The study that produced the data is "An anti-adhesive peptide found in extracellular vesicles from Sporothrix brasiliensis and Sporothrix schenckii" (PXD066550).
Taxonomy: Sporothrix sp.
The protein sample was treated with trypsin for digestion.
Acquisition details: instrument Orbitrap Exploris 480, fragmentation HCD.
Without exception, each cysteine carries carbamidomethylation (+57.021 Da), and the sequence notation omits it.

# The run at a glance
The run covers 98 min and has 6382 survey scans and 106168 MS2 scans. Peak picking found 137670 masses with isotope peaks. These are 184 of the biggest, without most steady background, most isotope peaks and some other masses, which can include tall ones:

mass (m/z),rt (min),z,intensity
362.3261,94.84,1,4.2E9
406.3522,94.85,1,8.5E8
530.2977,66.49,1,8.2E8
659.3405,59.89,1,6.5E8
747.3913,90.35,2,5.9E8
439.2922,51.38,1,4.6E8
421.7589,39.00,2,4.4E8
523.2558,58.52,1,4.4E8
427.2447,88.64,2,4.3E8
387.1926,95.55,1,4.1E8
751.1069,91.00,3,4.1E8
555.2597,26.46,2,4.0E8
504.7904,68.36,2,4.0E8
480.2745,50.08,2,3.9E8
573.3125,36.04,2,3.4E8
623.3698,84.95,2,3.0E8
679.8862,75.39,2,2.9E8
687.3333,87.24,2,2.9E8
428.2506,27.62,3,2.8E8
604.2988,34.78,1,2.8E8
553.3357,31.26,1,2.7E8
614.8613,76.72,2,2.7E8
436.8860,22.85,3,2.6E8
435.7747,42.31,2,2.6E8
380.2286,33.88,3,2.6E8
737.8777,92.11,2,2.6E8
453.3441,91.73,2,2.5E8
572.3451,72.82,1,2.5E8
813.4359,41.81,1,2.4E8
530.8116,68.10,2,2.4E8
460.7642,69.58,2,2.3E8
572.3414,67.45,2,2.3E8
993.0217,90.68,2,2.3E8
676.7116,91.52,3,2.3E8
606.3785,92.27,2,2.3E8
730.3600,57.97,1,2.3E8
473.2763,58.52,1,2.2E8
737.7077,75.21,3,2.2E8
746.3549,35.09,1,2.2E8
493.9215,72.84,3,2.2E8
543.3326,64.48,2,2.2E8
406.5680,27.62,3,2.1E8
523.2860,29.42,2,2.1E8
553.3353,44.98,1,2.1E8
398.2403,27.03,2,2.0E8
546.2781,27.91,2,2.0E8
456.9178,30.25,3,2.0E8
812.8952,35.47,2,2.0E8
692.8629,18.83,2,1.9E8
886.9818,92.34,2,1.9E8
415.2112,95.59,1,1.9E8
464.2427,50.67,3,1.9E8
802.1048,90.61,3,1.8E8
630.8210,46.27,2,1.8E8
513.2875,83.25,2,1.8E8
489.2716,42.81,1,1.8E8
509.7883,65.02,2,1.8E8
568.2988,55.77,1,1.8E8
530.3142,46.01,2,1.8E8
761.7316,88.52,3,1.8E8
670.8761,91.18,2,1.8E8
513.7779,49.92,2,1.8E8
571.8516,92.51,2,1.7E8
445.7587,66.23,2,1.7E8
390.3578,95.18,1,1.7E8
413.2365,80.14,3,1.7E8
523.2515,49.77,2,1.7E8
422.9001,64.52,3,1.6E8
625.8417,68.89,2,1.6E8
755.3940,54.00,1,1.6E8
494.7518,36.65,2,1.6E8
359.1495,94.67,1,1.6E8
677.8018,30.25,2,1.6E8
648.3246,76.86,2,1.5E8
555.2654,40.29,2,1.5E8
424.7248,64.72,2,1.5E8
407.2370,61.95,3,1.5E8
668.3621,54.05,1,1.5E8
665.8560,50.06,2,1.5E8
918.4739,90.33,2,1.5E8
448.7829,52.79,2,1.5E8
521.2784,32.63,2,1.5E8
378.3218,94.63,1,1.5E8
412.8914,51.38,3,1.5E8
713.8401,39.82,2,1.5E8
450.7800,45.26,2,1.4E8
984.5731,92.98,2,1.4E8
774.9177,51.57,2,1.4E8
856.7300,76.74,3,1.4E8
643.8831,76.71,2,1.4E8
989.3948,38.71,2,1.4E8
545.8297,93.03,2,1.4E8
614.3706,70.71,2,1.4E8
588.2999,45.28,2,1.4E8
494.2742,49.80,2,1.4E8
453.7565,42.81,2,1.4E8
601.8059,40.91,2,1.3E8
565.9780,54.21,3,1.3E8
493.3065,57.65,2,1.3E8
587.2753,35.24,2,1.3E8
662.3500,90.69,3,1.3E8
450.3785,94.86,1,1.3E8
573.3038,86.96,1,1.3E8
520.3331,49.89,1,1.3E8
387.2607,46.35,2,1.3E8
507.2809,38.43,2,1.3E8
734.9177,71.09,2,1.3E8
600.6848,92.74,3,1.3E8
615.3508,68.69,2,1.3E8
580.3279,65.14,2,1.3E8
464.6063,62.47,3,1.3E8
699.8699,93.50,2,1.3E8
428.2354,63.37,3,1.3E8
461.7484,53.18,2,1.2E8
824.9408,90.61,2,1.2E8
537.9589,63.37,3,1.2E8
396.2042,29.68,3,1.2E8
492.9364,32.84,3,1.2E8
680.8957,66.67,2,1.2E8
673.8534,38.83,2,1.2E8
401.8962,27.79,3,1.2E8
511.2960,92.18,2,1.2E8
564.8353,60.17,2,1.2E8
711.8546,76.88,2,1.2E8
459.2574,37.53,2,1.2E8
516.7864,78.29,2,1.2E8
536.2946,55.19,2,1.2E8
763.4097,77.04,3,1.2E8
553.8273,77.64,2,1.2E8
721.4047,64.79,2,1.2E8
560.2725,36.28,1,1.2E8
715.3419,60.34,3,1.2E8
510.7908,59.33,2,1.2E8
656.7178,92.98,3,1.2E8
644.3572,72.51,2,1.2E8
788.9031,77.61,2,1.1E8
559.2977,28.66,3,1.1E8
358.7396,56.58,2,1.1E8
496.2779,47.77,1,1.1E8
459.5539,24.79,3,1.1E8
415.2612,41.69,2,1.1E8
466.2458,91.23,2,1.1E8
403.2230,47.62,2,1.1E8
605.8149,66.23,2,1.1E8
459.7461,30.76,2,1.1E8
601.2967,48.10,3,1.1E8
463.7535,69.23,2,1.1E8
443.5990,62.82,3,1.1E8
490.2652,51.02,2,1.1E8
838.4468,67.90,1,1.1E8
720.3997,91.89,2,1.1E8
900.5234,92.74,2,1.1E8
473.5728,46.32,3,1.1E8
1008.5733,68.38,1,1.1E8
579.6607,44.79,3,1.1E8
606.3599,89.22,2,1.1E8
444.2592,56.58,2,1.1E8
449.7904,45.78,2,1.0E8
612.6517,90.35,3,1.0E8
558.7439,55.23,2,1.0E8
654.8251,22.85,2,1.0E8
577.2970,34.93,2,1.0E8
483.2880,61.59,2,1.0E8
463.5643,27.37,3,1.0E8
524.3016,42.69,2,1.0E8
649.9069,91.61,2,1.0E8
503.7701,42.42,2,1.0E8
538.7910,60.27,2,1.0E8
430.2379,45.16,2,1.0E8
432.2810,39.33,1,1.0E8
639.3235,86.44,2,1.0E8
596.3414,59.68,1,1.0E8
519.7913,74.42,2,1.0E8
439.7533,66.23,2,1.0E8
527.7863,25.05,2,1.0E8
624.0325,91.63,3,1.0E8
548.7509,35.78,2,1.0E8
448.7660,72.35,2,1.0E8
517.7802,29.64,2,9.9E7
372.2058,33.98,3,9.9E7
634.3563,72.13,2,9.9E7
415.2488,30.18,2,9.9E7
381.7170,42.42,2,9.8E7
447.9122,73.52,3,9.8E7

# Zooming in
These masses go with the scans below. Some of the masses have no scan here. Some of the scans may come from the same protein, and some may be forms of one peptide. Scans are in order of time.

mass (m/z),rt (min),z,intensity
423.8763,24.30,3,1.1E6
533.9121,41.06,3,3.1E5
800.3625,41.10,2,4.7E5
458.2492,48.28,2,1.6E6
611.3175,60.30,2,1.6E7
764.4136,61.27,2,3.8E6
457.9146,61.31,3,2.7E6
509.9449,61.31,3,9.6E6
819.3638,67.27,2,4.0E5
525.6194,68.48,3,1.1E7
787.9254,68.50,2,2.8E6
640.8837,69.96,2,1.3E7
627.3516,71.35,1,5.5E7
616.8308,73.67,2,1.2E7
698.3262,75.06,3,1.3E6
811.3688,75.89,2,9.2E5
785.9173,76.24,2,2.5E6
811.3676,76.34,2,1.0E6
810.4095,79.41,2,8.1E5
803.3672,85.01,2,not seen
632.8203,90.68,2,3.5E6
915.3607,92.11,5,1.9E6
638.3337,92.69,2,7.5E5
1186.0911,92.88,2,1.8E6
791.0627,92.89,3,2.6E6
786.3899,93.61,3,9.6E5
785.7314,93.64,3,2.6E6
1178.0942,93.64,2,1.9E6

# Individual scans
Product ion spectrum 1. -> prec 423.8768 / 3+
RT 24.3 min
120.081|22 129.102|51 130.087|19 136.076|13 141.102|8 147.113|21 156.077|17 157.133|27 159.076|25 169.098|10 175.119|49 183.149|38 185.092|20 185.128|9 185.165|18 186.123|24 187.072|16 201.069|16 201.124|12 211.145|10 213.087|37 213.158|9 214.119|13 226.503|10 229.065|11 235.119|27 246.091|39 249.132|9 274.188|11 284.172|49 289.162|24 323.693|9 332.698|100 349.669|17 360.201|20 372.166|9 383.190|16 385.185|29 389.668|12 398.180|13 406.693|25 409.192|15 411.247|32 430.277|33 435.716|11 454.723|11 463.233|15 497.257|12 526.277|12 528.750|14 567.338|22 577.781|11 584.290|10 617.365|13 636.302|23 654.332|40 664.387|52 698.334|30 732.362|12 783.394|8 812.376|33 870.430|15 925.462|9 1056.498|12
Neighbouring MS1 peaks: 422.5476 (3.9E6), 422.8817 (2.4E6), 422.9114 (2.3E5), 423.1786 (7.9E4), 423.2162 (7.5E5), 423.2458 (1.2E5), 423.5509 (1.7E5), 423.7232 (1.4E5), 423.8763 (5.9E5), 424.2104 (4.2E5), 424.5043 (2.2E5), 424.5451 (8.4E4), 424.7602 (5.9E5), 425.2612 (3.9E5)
Ions assigned: y1 +R = 175.119 | y3 +GG = 289.162 | y4 +A = 360.201 | y5 +H = 497.257 | y5++ = 249.132 | y6 +S = 584.290 | y8 +GG = 698.334 | y8++ = 349.669 | y9 +N = 812.376 | y9++ = 406.693 | y10 +L = 925.462 | y10++ = 463.233 | b2 +MN = 246.091 | y9-NH3++ = 398.180 | y10-NH3++ = 454.723 | b2-NH3 = 229.065
Match: MNVLNGGSHAGGR (99%)
Protein: Enolase (ENO1, A0ABP0CY91, Sporothrix eucalyptigena)

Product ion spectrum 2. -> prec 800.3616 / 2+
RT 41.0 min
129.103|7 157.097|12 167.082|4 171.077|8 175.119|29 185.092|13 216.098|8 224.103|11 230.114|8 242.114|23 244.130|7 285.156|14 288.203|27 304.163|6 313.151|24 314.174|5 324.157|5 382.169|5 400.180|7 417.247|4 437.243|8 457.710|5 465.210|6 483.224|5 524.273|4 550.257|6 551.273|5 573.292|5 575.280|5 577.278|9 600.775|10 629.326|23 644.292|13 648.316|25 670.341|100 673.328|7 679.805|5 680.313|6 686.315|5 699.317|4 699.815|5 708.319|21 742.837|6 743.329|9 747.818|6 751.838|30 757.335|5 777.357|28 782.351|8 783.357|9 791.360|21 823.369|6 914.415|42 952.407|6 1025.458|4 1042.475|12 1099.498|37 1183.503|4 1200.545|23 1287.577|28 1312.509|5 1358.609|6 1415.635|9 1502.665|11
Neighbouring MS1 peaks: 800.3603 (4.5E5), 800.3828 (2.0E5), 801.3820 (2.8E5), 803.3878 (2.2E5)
Ions assigned: y1 +R = 175.119 | y2 +L = 288.203 | y3 +E = 417.247 | y4 +C = 577.278 | y5 +A = 648.316 | y6 +E = 777.357 | y7 +H = 914.415 | y7++ = 457.710 | y8 +Q = 1042.475 | y9 +G = 1099.498 | y9++ = 550.257 | y10 +T = 1200.545 | y10++ = 600.775 | y11 +S = 1287.577 | y11++ = 644.292 | y12 +A = 1358.609 | y12++ = 679.805 | y13 +G = 1415.635 | y13++ = 708.319 | y14 +S = 1502.665 | y14++ = 751.838 | b2 +PS = 185.092 | b3 +G = 242.114 | b4 +A = 313.151 | b5 +S = 400.180 | b8 +TGQ = 686.315 | b9 +H = 823.369 | b10 +E = 952.407 | b13 +ACE = 1312.509 | y8-NH3 = 1025.458 | y13-H2O++ = 699.317 | y13-NH3++ = 699.815 | y14-H2O++ = 742.837 | y14-NH3++ = 743.329 | b2-H2O = 167.082 | b3-H2O = 224.103 | b5-H2O = 382.169 | b6-H2O = 483.224 | a2 = 157.097 | a4 = 285.156 | precursor-H2O++ = 791.360 | internal SGA = 216.098 | y12++ iso1 = 680.313
Match: PSGASTGQHEACELR (99%)
Protein: Enolase (ENO1, A0ABP0CY91, Sporothrix eucalyptigena)

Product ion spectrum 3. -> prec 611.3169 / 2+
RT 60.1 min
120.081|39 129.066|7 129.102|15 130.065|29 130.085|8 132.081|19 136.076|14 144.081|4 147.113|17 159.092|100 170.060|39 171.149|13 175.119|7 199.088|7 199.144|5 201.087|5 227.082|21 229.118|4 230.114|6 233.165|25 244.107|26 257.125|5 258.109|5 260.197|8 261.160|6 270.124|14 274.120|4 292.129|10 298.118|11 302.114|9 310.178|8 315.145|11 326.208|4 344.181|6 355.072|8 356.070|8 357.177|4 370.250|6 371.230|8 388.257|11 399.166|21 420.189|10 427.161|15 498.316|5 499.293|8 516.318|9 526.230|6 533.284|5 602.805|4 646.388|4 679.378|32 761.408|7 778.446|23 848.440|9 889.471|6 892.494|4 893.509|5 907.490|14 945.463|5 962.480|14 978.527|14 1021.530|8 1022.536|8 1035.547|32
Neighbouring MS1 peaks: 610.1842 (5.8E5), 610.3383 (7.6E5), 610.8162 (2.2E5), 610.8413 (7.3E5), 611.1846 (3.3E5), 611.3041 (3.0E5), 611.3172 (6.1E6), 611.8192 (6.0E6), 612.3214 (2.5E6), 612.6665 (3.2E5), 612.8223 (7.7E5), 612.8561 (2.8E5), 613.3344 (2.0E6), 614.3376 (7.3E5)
Ions assigned: y1 +K = 147.113 | y2 +L = 260.197 | y3 +Q = 388.257 | y4 +Q = 516.318 | y5 +Y = 679.378 | y6 +V = 778.446 | y7 +E = 907.490 | y8 +A = 978.527 | y9 +G = 1035.547 | b2 +WG = 244.107 | b3 +A = 315.145 | y1-H2O = 129.102 | y1-NH3 = 130.085 | y3-NH3 = 371.230 | y7-H2O = 889.471 | precursor-NH3++ = 602.805 | internal GA = 129.066 | internal AE = 201.087 | internal EV = 229.118 | internal QQ = 257.125 | internal GAE = 258.109 | internal YQ = 292.129 | internal GAEV = 357.177 | internal YQQ = 420.189 | imm Y = 136.076 | imm W = 159.092
Match: WGAEVYQQLK (99%)
Protein: Enolase (ENO1, A0ABP0CY91, Sporothrix eucalyptigena)

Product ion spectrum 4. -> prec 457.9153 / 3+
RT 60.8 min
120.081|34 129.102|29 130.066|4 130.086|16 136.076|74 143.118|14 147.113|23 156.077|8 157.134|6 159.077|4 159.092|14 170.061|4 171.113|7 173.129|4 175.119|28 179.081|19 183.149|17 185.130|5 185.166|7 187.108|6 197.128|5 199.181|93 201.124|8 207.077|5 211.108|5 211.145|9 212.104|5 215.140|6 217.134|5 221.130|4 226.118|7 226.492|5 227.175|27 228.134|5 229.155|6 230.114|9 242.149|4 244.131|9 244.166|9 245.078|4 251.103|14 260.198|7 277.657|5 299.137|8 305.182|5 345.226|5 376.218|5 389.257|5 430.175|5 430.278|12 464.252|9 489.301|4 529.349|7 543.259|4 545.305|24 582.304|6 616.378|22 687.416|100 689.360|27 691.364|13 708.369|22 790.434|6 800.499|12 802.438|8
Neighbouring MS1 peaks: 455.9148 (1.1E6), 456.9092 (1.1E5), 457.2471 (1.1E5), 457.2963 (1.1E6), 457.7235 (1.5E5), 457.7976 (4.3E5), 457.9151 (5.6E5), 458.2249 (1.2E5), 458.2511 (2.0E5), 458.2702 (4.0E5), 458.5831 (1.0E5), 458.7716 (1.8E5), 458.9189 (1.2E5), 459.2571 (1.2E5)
Ions assigned: y1 +K = 147.113 | y3 +GT = 305.182 | y4 +A = 376.218 | y5 +L = 489.301 | y7 +SD = 691.364 | y8 +V = 790.434 | y9++ +H = 464.252 | b2 +PL = 211.145 | b5 +YAH = 582.304 | y1-H2O = 129.102 | y1-NH3 = 130.086 | a2 = 183.149 | internal AGT-H2O = 212.104 | internal AGT = 230.114 | internal LAG = 242.149 | imm Y = 136.076
Match: PLYAHVSDLAGTK (98%)
Protein: Enolase (ENO1, A0ABP0CY91, Sporothrix eucalyptigena)

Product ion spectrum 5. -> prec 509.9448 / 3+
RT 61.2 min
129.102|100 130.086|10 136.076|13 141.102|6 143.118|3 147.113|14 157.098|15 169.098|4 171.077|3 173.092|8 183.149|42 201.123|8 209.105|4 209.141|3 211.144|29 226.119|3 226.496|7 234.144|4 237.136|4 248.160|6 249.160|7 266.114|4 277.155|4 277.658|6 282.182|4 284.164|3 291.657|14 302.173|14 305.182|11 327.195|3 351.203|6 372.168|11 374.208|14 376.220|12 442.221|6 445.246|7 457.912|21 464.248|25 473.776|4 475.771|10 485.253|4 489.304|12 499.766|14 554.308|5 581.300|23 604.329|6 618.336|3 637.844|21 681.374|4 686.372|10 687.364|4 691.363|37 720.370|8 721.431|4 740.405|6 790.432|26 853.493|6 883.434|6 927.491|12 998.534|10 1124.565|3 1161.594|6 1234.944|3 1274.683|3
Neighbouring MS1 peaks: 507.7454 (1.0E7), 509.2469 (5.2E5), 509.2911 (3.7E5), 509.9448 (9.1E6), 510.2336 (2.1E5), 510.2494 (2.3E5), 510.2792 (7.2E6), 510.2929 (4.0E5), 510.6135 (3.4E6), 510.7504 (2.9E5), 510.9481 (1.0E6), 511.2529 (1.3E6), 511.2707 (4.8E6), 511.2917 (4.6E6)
Compared with scan 4, the neutral mass is about 156.09 Da heavier. The two peak together, so the shorter may have broken off the longer in the ion source. The peaks in common include scan 4's y1, y3, y4, y5, y7, y8 and y9++.
Ions assigned: y1 +K = 147.113 | y2 +T = 248.160 | y3 +G = 305.182 | y4 +A = 376.220 | y5 +L = 489.304 | y6 +D = 604.329 | y7 +S = 691.363 | y8 +V = 790.432 | y9 +H = 927.491 | y9++ = 464.248 | y10 +A = 998.534 | y10++ = 499.766 | y11 +Y = 1161.594 | y11++ = 581.300 | y12 +L = 1274.683 | y12++ = 637.844 | y13++ +P = 686.372 | y13+++ = 457.912 | b2 +GV = 157.098 | y1-NH3 = 130.086 | a2 = 129.102 | internal PL-CO = 183.149 | internal AH = 209.105 | internal HV-CO = 209.141 | internal PL = 211.144 | internal HV = 237.136 | internal LY-CO = 249.160 | internal LY = 277.155 | internal YAH = 372.168 | internal PLY = 374.208 | internal PLYA = 445.246 | internal LYAH = 485.253 | internal PLYAHV = 681.374 | imm Y = 136.076
Match: GVPLYAHVSDLAGTK (99%)
Protein: Enolase (ENO1, A0ABP0CY91, Sporothrix eucalyptigena)

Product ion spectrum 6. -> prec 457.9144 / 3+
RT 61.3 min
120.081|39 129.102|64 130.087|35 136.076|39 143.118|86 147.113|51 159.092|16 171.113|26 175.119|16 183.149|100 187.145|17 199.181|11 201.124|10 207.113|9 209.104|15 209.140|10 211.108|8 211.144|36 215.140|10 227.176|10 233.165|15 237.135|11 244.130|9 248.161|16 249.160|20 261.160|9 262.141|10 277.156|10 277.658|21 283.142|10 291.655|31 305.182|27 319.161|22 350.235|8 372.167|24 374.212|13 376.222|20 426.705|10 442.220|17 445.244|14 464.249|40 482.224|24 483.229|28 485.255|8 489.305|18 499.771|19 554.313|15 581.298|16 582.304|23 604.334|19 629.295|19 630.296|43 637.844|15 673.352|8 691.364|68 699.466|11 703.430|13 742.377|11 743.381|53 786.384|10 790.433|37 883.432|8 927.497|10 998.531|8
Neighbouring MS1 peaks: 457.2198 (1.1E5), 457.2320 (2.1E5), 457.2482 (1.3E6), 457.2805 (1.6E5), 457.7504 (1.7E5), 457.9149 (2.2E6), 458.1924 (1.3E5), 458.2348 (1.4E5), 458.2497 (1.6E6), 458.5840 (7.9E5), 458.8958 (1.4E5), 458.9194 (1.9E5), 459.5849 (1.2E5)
The same precursor as scan 4. Shared peaks include that scan's b5, y1, y3, y4, y5, y7, y8 and y9++.
Ions assigned: y1 +K = 147.113 | y2 +T = 248.161 | y3 +G = 305.182 | y4 +A = 376.222 | y5 +L = 489.305 | y6 +D = 604.334 | y7 +S = 691.364 | y8 +V = 790.433 | y9 +H = 927.497 | y9++ = 464.249 | y10 +A = 998.531 | y10++ = 499.771 | y11++ +Y = 581.298 | y12++ +L = 637.844 | b2 +PL = 211.144 | b3 +Y = 374.212 | b4 +A = 445.244 | b5 +H = 582.304 | b5++ = 291.655 | b8 +VSD = 883.432 | b8++ = 442.220 | y1-H2O = 129.102 | y1-NH3 = 130.087 | y7-H2O = 673.352 | a2 = 183.149 | a5 = 554.313 | internal AH = 209.104 | internal HV-CO = 209.140 | internal HV = 237.135 | internal LY-CO = 249.160 | internal LY = 277.156 | internal YAH = 372.167 | internal LYAH = 485.255 | imm Y = 136.076
Match: PLYAHVSDLAGTK (99%)
Protein: Enolase (ENO1, A0ABP0CY91, Sporothrix eucalyptigena)

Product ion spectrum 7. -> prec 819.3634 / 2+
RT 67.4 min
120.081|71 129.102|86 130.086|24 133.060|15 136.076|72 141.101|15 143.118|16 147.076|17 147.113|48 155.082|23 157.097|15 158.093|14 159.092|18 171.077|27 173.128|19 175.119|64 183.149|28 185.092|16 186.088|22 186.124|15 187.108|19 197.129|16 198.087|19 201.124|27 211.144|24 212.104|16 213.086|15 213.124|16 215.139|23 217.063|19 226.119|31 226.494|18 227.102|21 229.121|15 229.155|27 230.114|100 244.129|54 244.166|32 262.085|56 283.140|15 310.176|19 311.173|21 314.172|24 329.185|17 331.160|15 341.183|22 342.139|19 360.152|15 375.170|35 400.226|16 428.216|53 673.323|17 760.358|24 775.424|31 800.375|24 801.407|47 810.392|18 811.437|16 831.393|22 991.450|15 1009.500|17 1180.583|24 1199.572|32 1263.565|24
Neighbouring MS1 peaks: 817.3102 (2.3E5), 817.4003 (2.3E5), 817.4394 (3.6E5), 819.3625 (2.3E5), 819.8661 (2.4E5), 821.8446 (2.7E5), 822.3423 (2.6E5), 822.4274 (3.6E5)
Ions assigned: y1 +K = 147.113 | y2 +Y = 310.176 | y5 +SEF = 673.323 | y6 +S = 760.358 | y7 +A = 831.393 | y11 = 1263.565 | b2 +M(+15.99)N = 262.085 | b3 +I = 375.170 | y1-H2O = 129.102 | y1-NH3 = 130.086 | b2-CH4SO = 198.087 | b3-CH4SO = 311.173 | imm F = 120.081 | imm Y = 136.076
Match: M(+15.99)NIAM(+15.99)DVASSEFYK (99%)
Protein: Enolase (ENO1, A0ABP0CY91, Sporothrix eucalyptigena)

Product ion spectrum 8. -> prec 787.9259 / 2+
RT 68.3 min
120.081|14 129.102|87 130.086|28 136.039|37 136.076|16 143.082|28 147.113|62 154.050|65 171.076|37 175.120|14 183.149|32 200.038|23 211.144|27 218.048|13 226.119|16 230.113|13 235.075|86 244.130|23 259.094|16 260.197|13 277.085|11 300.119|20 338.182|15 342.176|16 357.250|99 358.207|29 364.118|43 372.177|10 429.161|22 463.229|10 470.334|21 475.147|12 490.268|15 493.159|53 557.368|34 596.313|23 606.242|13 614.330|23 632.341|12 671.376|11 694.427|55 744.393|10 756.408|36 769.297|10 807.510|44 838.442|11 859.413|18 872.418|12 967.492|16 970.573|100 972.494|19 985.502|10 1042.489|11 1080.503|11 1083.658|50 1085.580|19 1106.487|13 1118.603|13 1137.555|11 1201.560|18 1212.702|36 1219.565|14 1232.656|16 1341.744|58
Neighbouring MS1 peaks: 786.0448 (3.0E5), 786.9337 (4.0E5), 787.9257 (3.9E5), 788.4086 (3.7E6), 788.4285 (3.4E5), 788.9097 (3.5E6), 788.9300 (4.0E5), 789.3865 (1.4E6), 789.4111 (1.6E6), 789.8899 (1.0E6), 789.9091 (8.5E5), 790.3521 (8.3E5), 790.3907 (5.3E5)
Ions assigned: y1 +K = 147.113 | y3 +PN = 358.207 | y7 = 744.393 | y8 +D = 859.413 | y9 +I = 972.494 | y10 +L = 1085.580 | y11 +F = 1232.656 | b4 = 490.268 | y1-H2O = 129.102 | y1-NH3 = 130.086 | y2-NH3 = 244.130 | imm F = 120.081
Match: VDKFLIDLDGTPNK (90%)
Protein: Enolase (ENO1, A0ABP0CY91, Sporothrix eucalyptigena)

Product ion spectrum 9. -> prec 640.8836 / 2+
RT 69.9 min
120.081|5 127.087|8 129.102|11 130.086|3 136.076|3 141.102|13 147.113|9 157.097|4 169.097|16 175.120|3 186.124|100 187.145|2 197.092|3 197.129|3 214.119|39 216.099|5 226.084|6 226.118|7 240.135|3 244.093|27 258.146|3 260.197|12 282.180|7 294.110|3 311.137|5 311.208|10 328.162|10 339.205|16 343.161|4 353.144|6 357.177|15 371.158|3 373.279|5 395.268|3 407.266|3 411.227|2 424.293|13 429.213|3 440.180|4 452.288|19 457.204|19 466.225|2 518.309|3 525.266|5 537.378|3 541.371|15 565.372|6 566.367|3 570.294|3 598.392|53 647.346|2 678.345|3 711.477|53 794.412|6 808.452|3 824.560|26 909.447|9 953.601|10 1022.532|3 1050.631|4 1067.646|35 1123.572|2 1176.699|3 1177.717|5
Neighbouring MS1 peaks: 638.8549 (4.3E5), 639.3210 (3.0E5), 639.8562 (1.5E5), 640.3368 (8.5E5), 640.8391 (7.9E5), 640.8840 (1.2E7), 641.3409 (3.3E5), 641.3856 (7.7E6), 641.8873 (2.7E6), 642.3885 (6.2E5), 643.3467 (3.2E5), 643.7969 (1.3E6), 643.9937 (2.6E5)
Ions assigned: no ion series assigned
Match: none found

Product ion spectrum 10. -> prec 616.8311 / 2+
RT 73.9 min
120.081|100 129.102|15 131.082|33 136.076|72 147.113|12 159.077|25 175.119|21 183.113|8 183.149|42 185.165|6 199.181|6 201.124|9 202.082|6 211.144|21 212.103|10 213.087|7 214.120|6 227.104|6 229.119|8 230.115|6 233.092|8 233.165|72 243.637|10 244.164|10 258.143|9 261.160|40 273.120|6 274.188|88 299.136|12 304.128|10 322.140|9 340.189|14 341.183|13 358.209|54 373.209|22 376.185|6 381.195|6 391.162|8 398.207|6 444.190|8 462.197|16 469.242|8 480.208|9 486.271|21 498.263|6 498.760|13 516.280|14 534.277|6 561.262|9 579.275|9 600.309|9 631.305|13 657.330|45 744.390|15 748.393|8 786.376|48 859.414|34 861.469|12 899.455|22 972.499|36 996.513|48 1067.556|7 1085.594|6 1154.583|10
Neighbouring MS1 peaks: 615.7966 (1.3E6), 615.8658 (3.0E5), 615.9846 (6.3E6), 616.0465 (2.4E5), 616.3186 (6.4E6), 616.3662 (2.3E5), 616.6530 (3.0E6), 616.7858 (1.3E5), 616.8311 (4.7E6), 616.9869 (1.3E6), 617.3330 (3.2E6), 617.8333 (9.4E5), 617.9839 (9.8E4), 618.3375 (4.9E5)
Against scan 8, the neutral mass is about 342.19 Da lighter. Recurring here: scan 8's y1, y3, y7, y8 and y10.
Ions assigned: y1 +K = 147.113 | y3 +PN = 358.209 | y5 +GT = 516.280 | y6 +D = 631.305 | y7 +L = 744.390 | y8 +D = 859.414 | y10 +LI = 1085.594 | b2 +FL = 261.160 | b9 = 972.499 | y1-H2O = 129.102 | y3-NH3 = 341.183 | y5-H2O = 498.263 | a2 = 233.165 | imm F = 120.081
Match: FLIDLDGTPNK (99%)
Protein: Enolase (ENO1, A0ABP0CY91, Sporothrix eucalyptigena)

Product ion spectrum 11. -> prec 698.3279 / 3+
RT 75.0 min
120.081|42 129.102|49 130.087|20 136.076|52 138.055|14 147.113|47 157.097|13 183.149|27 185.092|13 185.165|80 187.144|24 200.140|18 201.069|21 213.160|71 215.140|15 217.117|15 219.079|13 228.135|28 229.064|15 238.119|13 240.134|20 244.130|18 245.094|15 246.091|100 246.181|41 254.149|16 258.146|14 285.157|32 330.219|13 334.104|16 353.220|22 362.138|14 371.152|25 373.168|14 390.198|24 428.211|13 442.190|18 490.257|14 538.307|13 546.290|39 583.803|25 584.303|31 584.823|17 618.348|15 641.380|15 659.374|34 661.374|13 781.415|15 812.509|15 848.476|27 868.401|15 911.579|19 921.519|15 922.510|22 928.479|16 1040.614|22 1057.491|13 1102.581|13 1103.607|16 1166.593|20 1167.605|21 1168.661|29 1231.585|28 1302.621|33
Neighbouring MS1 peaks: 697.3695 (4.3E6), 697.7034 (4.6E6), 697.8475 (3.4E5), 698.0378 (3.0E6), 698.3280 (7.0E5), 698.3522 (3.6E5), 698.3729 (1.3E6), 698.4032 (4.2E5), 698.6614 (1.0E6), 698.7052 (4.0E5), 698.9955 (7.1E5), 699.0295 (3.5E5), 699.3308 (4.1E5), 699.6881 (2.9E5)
Ions assigned: y1 +K = 147.113 | y2 +V = 246.181 | y4 +ED = 490.257 | y5 +K = 618.348 | y6 +Y = 781.415 | y7 +F = 928.479 | y10 +SSE = 1231.585 | y11 +A = 1302.621 | b2 +MN = 246.091 | y1-H2O = 129.102 | y1-NH3 = 130.087 | b2-NH3 = 229.064 | internal VAS-H2O = 240.134 | internal VAS = 258.146 | internal AM(+15.99)D = 334.104 | internal M(+15.99)DV = 362.138 | imm F = 120.081 | imm Y = 136.076
Match: MNIAM(+15.99)DVASSEFYKEDVK (99%)
Protein: Enolase (ENO1, A0ABP0CY91, Sporothrix eucalyptigena)

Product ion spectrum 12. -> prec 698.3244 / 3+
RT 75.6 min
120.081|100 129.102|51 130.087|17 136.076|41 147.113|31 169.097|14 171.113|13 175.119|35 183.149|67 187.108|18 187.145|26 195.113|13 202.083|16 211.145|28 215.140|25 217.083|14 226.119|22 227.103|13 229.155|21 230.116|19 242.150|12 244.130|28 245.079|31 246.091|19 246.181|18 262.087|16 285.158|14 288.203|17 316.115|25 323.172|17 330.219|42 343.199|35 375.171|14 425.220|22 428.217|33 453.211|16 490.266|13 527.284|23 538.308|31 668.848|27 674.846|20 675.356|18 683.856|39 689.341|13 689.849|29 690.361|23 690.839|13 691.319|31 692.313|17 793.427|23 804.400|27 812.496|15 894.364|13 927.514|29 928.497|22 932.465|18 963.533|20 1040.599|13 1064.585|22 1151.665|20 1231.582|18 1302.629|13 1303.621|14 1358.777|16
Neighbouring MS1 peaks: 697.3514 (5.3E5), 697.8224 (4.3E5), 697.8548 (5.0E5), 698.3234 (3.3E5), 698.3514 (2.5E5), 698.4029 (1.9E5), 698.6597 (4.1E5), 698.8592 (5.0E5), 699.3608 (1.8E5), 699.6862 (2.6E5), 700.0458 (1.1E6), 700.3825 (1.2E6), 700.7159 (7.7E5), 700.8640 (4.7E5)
Same precursor as scan 11. A modification may sit on another residue here, which would move the fragments between the two sites. Recurring here: that scan's y1, y2, y10 and y11.
Ions assigned: y1 +K = 147.113 | y2 +V = 246.181 | y10 = 1231.582 | y11 +A = 1302.629 | b2 +M(+15.99)N = 262.087 | b3 +I = 375.171 | y1-H2O = 129.102 | y1-NH3 = 130.087 | y2-NH3 = 229.155 | y3-H2O = 343.199 | precursor-H2O+++ = 692.313 | imm F = 120.081 | imm Y = 136.076
Match: M(+15.99)NIAMDVASSEFYKEDVK (85%); else MNIAM(+15.99)DVASSEFYKEDVK (5%)
The peaks do not settle the modification site.
Protein: Enolase (ENO1, A0ABP0CY91, Sporothrix eucalyptigena)

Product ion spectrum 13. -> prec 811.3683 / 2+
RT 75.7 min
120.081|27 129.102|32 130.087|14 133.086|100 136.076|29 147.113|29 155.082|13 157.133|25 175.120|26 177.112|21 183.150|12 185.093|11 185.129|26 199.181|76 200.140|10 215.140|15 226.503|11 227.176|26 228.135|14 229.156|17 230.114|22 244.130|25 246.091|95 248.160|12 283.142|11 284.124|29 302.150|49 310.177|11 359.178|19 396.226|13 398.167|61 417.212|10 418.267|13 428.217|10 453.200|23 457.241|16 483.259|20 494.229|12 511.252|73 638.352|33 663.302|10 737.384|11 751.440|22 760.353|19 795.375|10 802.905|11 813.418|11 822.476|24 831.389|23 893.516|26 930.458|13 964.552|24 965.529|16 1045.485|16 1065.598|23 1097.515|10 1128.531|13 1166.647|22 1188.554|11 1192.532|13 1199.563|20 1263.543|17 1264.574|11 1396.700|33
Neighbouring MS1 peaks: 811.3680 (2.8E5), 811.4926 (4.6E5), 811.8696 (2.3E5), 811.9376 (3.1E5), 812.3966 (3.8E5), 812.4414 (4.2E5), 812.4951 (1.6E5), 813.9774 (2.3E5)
Against scan 7, the neutral mass is about 15.99 Da lighter. The peaks in common include that scan's y1, y2, y6 and y7. Shifted by that mass: scan 7's b2 to 246.091, b3 to 359.178.
Ions assigned: y1 +K = 147.113 | y2 +Y = 310.177 | y3 +F = 457.241 | y6 +SSE = 760.353 | y7 +A = 831.389 | y8 +V = 930.458 | y9 +D = 1045.485 | y10 +M(+15.99) = 1192.532 | b2 +MN = 246.091 | b3 +I = 359.178 | y1-H2O = 129.102 | y1-NH3 = 130.087 | y11-CH4SO = 1199.563 | imm F = 120.081 | imm Y = 136.076
Match: MNIAM(+15.99)DVASSEFYK (99%)
Protein: Enolase (ENO1, A0ABP0CY91, Sporothrix eucalyptigena)

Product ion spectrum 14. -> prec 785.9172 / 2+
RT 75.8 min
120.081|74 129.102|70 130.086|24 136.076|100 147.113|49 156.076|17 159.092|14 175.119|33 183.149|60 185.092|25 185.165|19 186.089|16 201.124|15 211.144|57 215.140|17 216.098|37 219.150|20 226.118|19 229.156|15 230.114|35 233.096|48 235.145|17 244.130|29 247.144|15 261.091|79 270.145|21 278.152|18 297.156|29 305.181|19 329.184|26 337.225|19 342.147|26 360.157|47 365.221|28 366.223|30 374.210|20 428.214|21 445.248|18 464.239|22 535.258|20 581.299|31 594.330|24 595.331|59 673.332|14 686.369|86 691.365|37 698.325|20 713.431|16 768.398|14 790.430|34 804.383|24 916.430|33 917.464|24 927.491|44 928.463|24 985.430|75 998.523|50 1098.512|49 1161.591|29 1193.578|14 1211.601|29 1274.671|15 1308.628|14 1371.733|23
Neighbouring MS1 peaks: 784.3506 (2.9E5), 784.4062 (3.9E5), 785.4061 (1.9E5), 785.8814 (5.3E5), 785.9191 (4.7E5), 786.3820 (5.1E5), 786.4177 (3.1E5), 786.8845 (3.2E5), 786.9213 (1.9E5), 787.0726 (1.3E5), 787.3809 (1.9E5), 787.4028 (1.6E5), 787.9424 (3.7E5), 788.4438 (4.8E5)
Against scan 5, the neutral mass is about 43.01 Da heavier. Shared peaks include that scan's y7, y8, y9, y10, y11, y11++, y12 and y13++.
Ions assigned: y1 +K = 147.113 | y3 +GT = 305.181 | y7 = 691.365 | y8 +V = 790.430 | y9 +H = 927.491 | y10 +A = 998.523 | y11 +Y = 1161.591 | y11++ = 581.299 | y12 +L = 1274.671 | y13 +P = 1371.733 | y13++ = 686.369 | b3 +(+43.01)-GVP = 297.156 | y1-H2O = 129.102 | y1-NH3 = 130.086 | internal AGT = 230.114 | internal PLY = 374.210 | internal PLYA = 445.248 | imm Y = 136.076
Match: (+43.01)-GVPLYAHVSDLAGTK (85%)
Protein: Enolase (ENO1, A0ABP0CY91, Sporothrix eucalyptigena)

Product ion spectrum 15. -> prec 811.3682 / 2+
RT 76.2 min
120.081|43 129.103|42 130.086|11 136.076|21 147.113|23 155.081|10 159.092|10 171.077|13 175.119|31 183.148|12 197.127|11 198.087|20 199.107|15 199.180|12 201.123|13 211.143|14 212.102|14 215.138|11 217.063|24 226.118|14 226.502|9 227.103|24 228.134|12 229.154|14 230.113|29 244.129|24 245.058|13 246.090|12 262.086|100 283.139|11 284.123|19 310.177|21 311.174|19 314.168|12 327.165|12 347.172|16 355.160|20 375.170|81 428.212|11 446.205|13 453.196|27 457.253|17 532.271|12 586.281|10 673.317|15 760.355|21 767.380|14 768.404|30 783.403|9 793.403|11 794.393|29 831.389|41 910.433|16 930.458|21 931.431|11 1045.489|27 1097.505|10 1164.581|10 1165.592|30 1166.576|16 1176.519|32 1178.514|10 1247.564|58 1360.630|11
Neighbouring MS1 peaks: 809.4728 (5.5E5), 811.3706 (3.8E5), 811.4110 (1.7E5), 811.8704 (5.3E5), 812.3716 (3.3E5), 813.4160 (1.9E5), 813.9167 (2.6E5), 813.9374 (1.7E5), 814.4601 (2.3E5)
The same precursor as scan 13. A modification may sit on another residue here, which would move the fragments between the two sites. Recurring here: that scan's y1, y2, y3, y6, y7, y8 and y9.
Ions assigned: y1 +K = 147.113 | y2 +Y = 310.177 | y3 +F = 457.253 | y4 +E = 586.281 | y5 +S = 673.317 | y6 +S = 760.355 | y7 +A = 831.389 | y8 +V = 930.458 | y9 +D = 1045.489 | y10 +M = 1176.519 | y11 +A = 1247.564 | y12 +I = 1360.630 | b2 +M(+15.99)N = 262.086 | b3 +I = 375.170 | b4 +A = 446.205 | y1-H2O = 129.103 | y1-NH3 = 130.086 | b2-CH4SO = 198.087 | b2-NH3 = 245.058 | b3-CH4SO = 311.174 | a3 = 347.172 | internal NI = 228.134 | imm F = 120.081 | imm Y = 136.076
Match: M(+15.99)NIAMDVASSEFYK (99%)
Protein: Enolase (ENO1, A0ABP0CY91, Sporothrix eucalyptigena)

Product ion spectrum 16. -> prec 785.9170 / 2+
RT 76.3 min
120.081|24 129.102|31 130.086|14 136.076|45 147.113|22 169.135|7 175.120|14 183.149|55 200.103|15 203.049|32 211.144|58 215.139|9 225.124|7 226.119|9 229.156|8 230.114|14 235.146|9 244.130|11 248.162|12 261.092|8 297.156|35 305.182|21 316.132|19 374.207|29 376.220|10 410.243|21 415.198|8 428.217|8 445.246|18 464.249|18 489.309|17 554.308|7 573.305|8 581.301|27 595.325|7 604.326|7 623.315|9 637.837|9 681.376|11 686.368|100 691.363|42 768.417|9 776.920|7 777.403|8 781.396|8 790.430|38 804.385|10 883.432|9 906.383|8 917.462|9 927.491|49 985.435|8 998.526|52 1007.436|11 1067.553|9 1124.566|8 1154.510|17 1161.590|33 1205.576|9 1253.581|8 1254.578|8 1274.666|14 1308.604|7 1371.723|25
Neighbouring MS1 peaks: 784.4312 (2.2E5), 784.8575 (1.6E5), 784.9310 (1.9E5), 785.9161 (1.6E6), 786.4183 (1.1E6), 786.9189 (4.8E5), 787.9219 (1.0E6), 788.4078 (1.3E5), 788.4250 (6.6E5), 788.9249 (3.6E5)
Same precursor as scan 14. The peaks in common include scan 14's y8, y9, y10, y11, y11++, y12, y13 and y13++.
Ions assigned: y1 +K = 147.113 | y2 +T = 248.162 | y3 +G = 305.182 | y4 +A = 376.220 | y5 +L = 489.309 | y6 +D = 604.326 | y7 +S = 691.363 | y8 +V = 790.430 | y9 +H = 927.491 | y9++ = 464.249 | y10 +A = 998.526 | y11 +Y = 1161.590 | y11++ = 581.301 | y12 +L = 1274.666 | y12++ = 637.837 | y13 +P = 1371.723 | y13++ = 686.368 | b2 +(+43.01)-GV = 200.103 | b3 +P = 297.156 | b4 +L = 410.243 | b5 +Y = 573.305 | b7 +AH = 781.396 | y1-H2O = 129.102 | y1-NH3 = 130.086 | precursor-H2O++ = 776.920 | precursor-NH3++ = 777.403 | internal PL-CO = 183.149 | internal PL = 211.144 | internal AGT = 230.114 | internal PLY = 374.207 | internal PLYA = 445.246 | internal PLYAHV = 681.376 | imm Y = 136.076
Match: (+43.01)-GVPLYAHVSDLAGTK (90%)
Protein: Enolase (ENO1, A0ABP0CY91, Sporothrix eucalyptigena)

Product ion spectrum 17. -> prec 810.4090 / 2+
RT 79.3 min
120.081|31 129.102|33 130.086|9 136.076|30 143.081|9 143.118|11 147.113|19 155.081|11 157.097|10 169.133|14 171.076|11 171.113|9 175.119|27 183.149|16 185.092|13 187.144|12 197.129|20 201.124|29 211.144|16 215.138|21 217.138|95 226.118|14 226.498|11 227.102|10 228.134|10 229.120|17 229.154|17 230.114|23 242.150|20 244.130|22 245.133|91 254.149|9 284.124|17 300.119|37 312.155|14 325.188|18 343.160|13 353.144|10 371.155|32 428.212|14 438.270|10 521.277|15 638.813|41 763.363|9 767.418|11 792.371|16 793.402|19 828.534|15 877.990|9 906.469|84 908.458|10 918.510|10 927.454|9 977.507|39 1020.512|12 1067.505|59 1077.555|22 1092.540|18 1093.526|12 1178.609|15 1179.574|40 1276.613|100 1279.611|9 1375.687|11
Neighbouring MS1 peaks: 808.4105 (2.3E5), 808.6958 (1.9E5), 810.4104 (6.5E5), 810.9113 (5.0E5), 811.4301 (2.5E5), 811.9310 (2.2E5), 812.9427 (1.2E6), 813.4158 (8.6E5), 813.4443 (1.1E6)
Ions assigned: y1 +R = 175.119 | y8 = 906.469 | y9 +A = 977.507 | y10 +D = 1092.540 | y11 +S = 1179.574 | y12 +P = 1276.613 | y12++ = 638.813 | y13 +V = 1375.687 | b2 +MI = 245.133 | a2 = 217.138 | internal PS-CO = 157.097 | internal VP-CO = 169.133 | internal PS = 185.092 | internal VP = 197.129 | internal DAP = 284.124 | internal PSD = 300.119 | internal PSDA = 371.155 | imm F = 120.081
Match: MIVPSDAPSFSEALR (99%)
Protein: Enolase (ENO1, A0ABP0CY91, Sporothrix eucalyptigena)

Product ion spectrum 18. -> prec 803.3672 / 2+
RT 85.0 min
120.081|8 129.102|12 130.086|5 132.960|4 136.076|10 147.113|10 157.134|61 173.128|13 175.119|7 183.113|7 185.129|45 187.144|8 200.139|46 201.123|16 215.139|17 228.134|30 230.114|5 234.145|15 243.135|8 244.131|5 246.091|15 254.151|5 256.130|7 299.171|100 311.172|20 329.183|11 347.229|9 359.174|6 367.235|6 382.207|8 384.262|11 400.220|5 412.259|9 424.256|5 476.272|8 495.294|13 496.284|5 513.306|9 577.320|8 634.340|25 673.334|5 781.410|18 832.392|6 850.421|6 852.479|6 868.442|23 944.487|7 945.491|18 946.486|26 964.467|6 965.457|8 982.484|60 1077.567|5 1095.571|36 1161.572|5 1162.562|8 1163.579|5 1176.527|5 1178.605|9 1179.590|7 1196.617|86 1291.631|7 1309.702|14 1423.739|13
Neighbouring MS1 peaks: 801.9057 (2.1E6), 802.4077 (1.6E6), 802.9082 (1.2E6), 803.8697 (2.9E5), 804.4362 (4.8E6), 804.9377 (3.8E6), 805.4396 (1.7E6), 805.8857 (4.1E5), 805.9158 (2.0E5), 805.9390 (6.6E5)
Compared with scan 15, this peptide measures about 16.00 Da lighter. Recurring here: that scan's y1 and y10. Moved by the same mass: scan 15's b2 to 246.091, b3 to 359.174.
Ions assigned: y1 +K = 147.113 | y10 = 1176.527 | b2 +MN = 246.091 | b3 +I = 359.174 | y1-H2O = 129.102 | y1-NH3 = 130.086 | imm F = 120.081 | imm Y = 136.076
Match: MNIAMDVASSEFYK (90%)
Protein: Enolase (ENO1, A0ABP0CY91, Sporothrix eucalyptigena)

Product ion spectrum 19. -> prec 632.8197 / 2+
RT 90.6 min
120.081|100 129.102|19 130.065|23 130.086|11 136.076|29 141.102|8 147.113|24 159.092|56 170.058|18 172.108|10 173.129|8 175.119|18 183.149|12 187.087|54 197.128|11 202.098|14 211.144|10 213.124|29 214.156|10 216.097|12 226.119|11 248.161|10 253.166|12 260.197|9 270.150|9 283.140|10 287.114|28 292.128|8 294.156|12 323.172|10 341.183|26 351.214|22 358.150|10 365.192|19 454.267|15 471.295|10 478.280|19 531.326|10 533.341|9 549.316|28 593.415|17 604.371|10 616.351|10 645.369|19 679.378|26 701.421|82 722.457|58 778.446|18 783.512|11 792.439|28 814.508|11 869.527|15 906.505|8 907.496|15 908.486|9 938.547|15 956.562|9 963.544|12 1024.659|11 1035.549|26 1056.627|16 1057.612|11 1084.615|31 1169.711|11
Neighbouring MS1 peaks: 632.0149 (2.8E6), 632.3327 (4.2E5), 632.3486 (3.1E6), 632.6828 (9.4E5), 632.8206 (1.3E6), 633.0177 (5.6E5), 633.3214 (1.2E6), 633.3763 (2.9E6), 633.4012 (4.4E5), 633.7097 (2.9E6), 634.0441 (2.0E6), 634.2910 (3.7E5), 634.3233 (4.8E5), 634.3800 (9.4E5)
Compared with scan 3, the neutral mass is about 43.01 Da heavier. Recurring here: scan 3's y1, y2, y5, y6, y7 and y9. Moved by the same mass: that scan's b2 to 287.114, b3 to 358.150.
Ions assigned: y1 +K = 147.113 | y2 +L = 260.197 | y5 +YQQ = 679.378 | y6 +V = 778.446 | y7 +E = 907.496 | y9 +GA = 1035.549 | b2 +(+43.01)-WG = 287.114 | b3 +A = 358.150 | y1-H2O = 129.102 | y1-NH3 = 130.086 | a1 = 202.098 | imm Y = 136.076 | imm W = 159.092
Match: (+43.01)-WGAEVYQQLK (90%)
Protein: Enolase (ENO1, A0ABP0CY91, Sporothrix eucalyptigena)

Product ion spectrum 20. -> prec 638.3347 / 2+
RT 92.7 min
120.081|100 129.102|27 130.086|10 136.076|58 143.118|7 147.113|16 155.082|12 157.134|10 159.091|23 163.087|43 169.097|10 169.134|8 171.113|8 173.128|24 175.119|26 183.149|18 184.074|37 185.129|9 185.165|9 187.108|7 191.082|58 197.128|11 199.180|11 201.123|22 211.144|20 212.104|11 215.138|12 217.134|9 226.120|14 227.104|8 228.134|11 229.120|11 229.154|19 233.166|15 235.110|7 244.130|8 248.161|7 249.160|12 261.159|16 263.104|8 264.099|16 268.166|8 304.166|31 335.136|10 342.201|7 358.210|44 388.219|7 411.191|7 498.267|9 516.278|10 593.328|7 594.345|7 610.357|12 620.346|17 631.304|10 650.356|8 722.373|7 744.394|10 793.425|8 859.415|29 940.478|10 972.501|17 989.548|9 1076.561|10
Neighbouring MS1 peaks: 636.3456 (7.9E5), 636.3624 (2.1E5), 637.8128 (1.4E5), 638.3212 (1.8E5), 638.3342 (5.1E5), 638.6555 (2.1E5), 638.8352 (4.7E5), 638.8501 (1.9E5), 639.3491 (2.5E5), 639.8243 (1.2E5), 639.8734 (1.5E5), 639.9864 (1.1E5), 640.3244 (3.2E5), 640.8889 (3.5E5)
Compared with scan 10, this peptide measures about 43.01 Da heavier. Recurring here: scan 10's y1, y3, y5, y6, y7 and y8. Moved by the same mass: that scan's b2 to 304.166.
Ions assigned: y1 +K = 147.113 | y2 +N = 261.159 | y3 +P = 358.210 | y5 +GT = 516.278 | y6 +D = 631.304 | y7 +L = 744.394 | y8 +D = 859.415 | y9 +I = 972.501 | b1 +(+43.01)-F = 191.082 | b2 +L = 304.166 | y1-H2O = 129.102 | y1-NH3 = 130.086 | y2-NH3 = 244.130 | y5-H2O = 498.267 | a1 = 163.087 | internal LID = 342.201 | imm F = 120.081
Match: (+43.01)-FLIDLDGTPNK (90%)
Protein: Enolase (ENO1, A0ABP0CY91, Sporothrix eucalyptigena)

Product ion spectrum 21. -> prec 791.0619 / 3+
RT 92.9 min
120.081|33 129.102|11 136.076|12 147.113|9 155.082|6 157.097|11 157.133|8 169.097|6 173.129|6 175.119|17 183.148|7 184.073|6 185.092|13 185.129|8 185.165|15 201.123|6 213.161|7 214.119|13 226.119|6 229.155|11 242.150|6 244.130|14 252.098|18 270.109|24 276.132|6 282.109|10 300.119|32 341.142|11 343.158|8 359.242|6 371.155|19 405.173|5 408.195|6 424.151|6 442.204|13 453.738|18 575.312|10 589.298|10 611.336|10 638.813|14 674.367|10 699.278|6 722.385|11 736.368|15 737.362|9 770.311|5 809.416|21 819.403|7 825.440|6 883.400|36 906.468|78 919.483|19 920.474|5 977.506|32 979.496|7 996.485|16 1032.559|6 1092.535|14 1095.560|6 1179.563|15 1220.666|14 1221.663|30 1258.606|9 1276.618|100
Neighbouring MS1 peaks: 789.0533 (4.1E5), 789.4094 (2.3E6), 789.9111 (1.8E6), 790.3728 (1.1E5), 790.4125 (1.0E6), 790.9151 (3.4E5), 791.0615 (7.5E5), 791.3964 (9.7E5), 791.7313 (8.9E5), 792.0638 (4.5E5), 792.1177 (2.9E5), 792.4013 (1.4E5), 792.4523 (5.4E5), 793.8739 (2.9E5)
Against scan 17, the neutral mass is about 751.36 Da heavier. The peaks in common include scan 17's y1, y8, y9, y10, y11, y12 and y12++. Shifted by that mass: scan 17's b2 to 996.485 (b8 here).
Ions assigned: y1 +R = 175.119 | y3 +AL = 359.242 | y5 +SE = 575.312 | y6 +F = 722.385 | y7 +S = 809.416 | y8 +P = 906.468 | y8++ = 453.738 | y9 +A = 977.506 | y10 +D = 1092.535 | y11 +S = 1179.563 | y12 +P = 1276.618 | y12++ = 638.813 | b2 +LA = 185.129 | b5 +FQE = 589.298 | b6 +F = 736.368 | b7 +M(+15.99) = 883.400 | b8 +I = 996.485 | b9 +V = 1095.560 | y12-H2O = 1258.606 | b7-CH4SO = 819.403 | a2 = 157.133 | internal PS-CO = 157.097 | internal AP = 169.097 | internal PS = 185.092 | internal IV-CO = 185.165 | internal IV = 213.161 | internal FQ = 276.132 | internal PSD-H2O = 282.109 | internal PSD = 300.119 | internal PSDA = 371.155 | internal FM(+15.99)I = 408.195 | internal EFM(+15.99) = 424.151 | imm F = 120.081
Match: LAFQEFM(+15.99)IVPSDAPSFSEALR (99%)
Protein: Enolase (ENO1, A0ABP0CY91, Sporothrix eucalyptigena)

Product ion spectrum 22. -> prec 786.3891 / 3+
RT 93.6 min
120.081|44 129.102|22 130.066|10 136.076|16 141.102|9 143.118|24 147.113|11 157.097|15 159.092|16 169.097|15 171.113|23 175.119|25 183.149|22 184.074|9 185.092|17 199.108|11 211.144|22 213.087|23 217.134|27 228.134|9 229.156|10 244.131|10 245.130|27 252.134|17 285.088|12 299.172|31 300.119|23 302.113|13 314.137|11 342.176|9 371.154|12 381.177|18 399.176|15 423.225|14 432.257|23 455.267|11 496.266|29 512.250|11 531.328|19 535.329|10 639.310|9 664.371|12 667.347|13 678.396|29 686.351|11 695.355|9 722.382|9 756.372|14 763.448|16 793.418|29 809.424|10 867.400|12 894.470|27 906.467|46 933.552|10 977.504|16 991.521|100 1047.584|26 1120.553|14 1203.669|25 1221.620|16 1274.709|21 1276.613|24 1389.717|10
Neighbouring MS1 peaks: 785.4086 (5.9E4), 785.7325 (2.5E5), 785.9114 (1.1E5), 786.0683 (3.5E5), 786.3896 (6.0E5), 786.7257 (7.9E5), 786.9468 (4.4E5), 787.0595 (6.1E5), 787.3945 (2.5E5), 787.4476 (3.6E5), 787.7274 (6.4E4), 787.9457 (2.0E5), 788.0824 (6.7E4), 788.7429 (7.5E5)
Ions assigned: y1 +R = 175.119 | y6 = 722.382 | y7 +S = 809.424 | y8 +P = 906.467 | y9 +A = 977.504 | y12 +PSD = 1276.613 | b7 = 867.400 | imm F = 120.081
Match: LAFQEFMIVPSDAPSFSEALR picked at isotope +2 (55%); else LAFQ(+0.98)EFMIVPSDAPSFSEALR picked at isotope +1 (35%)
Deamidation and a 13C precursor both add about 1 Da.
Protein: Enolase (ENO1, A0ABP0CY91, Sporothrix eucalyptigena)

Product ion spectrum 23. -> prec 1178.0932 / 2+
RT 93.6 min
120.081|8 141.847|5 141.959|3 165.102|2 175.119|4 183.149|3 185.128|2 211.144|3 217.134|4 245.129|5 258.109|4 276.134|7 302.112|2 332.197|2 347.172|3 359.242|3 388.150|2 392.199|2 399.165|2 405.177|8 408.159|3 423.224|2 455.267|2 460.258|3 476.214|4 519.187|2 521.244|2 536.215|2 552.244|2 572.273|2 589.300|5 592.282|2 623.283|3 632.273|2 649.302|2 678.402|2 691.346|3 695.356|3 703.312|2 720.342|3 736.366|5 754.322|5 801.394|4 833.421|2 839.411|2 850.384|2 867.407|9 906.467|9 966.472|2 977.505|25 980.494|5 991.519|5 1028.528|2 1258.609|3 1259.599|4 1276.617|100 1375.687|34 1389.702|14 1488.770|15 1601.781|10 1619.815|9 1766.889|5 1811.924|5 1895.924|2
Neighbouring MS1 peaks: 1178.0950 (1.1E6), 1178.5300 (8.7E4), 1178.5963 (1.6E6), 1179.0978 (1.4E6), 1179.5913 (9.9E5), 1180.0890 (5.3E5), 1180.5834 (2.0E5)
Relative to scan 21, this peptide measures about 15.99 Da lighter. Recurring here: scan 21's b2, b5, b6, y1, y3, y8, y9 and y12. Moved by the same mass: that scan's b7 to 867.407, b8 to 980.494.
Ions assigned: y1 +R = 175.119 | y3 +AL = 359.242 | y8 = 906.467 | y9 +A = 977.505 | y12 +PSD = 1276.617 | y13 +V = 1375.687 | y14 +I = 1488.770 | y15 +M = 1619.815 | y16 +F = 1766.889 | y17 +E = 1895.924 | b2 +LA = 185.128 | b3 +F = 332.197 | b4 +Q = 460.258 | b5 +E = 589.300 | b6 +F = 736.366 | b7 +M = 867.407 | b8 +I = 980.494 | y12-H2O = 1258.609 | y12-NH3 = 1259.599 | b5-NH3 = 572.273 | b7-NH3 = 850.384 | a7 = 839.411 | internal QE = 258.109 | internal FQ = 276.134 | internal AFQ = 347.172 | internal FMI = 392.199 | internal FQE = 405.177 | internal EFM = 408.159 | internal AFQE = 476.214 | internal EFMI = 521.244 | internal QEFM = 536.215 | internal FQEF = 552.244 | imm F = 120.081
Match: LAFQEFMIVPSDAPSFSEALR (99%)
Protein: Enolase (ENO1, A0ABP0CY91, Sporothrix eucalyptigena)

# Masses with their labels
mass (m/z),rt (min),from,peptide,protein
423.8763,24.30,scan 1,MNVLNGGSHAGGR,ENO1
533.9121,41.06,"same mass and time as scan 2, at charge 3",PSGASTGQHEACELR,ENO1
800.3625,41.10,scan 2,PSGASTGQHEACELR,ENO1
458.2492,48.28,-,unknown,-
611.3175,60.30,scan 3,WGAEVYQQLK,ENO1
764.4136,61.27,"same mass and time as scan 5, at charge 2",GVPLYAHVSDLAGTK,ENO1
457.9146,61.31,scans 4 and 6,PLYAHVSDLAGTK,ENO1
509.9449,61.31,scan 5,GVPLYAHVSDLAGTK,ENO1
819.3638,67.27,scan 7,M(+15.99)NIAM(+15.99)DVASSEFYK,ENO1
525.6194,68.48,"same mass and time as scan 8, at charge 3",VDKFLIDLDGTPNK,ENO1
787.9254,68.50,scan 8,VDKFLIDLDGTPNK,ENO1
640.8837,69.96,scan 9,unknown,-
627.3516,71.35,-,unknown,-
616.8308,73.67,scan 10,FLIDLDGTPNK,ENO1
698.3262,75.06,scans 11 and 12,MNIAM(+15.99)DVASSEFYKEDVK,ENO1
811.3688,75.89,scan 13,MNIAM(+15.99)DVASSEFYK,ENO1
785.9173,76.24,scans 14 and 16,(+43.01)-GVPLYAHVSDLAGTK,ENO1
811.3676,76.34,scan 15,M(+15.99)NIAMDVASSEFYK,ENO1
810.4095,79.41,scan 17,MIVPSDAPSFSEALR,ENO1
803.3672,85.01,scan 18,MNIAMDVASSEFYK,ENO1
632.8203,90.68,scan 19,(+43.01)-WGAEVYQQLK,ENO1
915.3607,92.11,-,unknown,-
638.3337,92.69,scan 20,(+43.01)-FLIDLDGTPNK,ENO1
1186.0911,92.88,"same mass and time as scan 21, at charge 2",LAFQEFM(+15.99)IVPSDAPSFSEALR,ENO1
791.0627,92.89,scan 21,LAFQEFM(+15.99)IVPSDAPSFSEALR,ENO1
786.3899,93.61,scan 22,LAFQEFMIVPSDAPSFSEALR picked at isotope +2 (uncertain),ENO1
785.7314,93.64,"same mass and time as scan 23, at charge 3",LAFQEFMIVPSDAPSFSEALR,ENO1
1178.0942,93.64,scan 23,LAFQEFMIVPSDAPSFSEALR,ENO1

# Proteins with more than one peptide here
- Scans 1, 2, 3, 4, 5, 6, 7, 8, 10, 11, 12, 13, 14, 15, 16, 17, 18, 19, 20, 21, 22 and 23: 11 peptides of Enolase (ENO1, A0ABP0CY91, Sporothrix eucalyptigena). These scans cover residues 36-50, 90-103, 127-141, 151-194 and 241-258 of its 438 residues.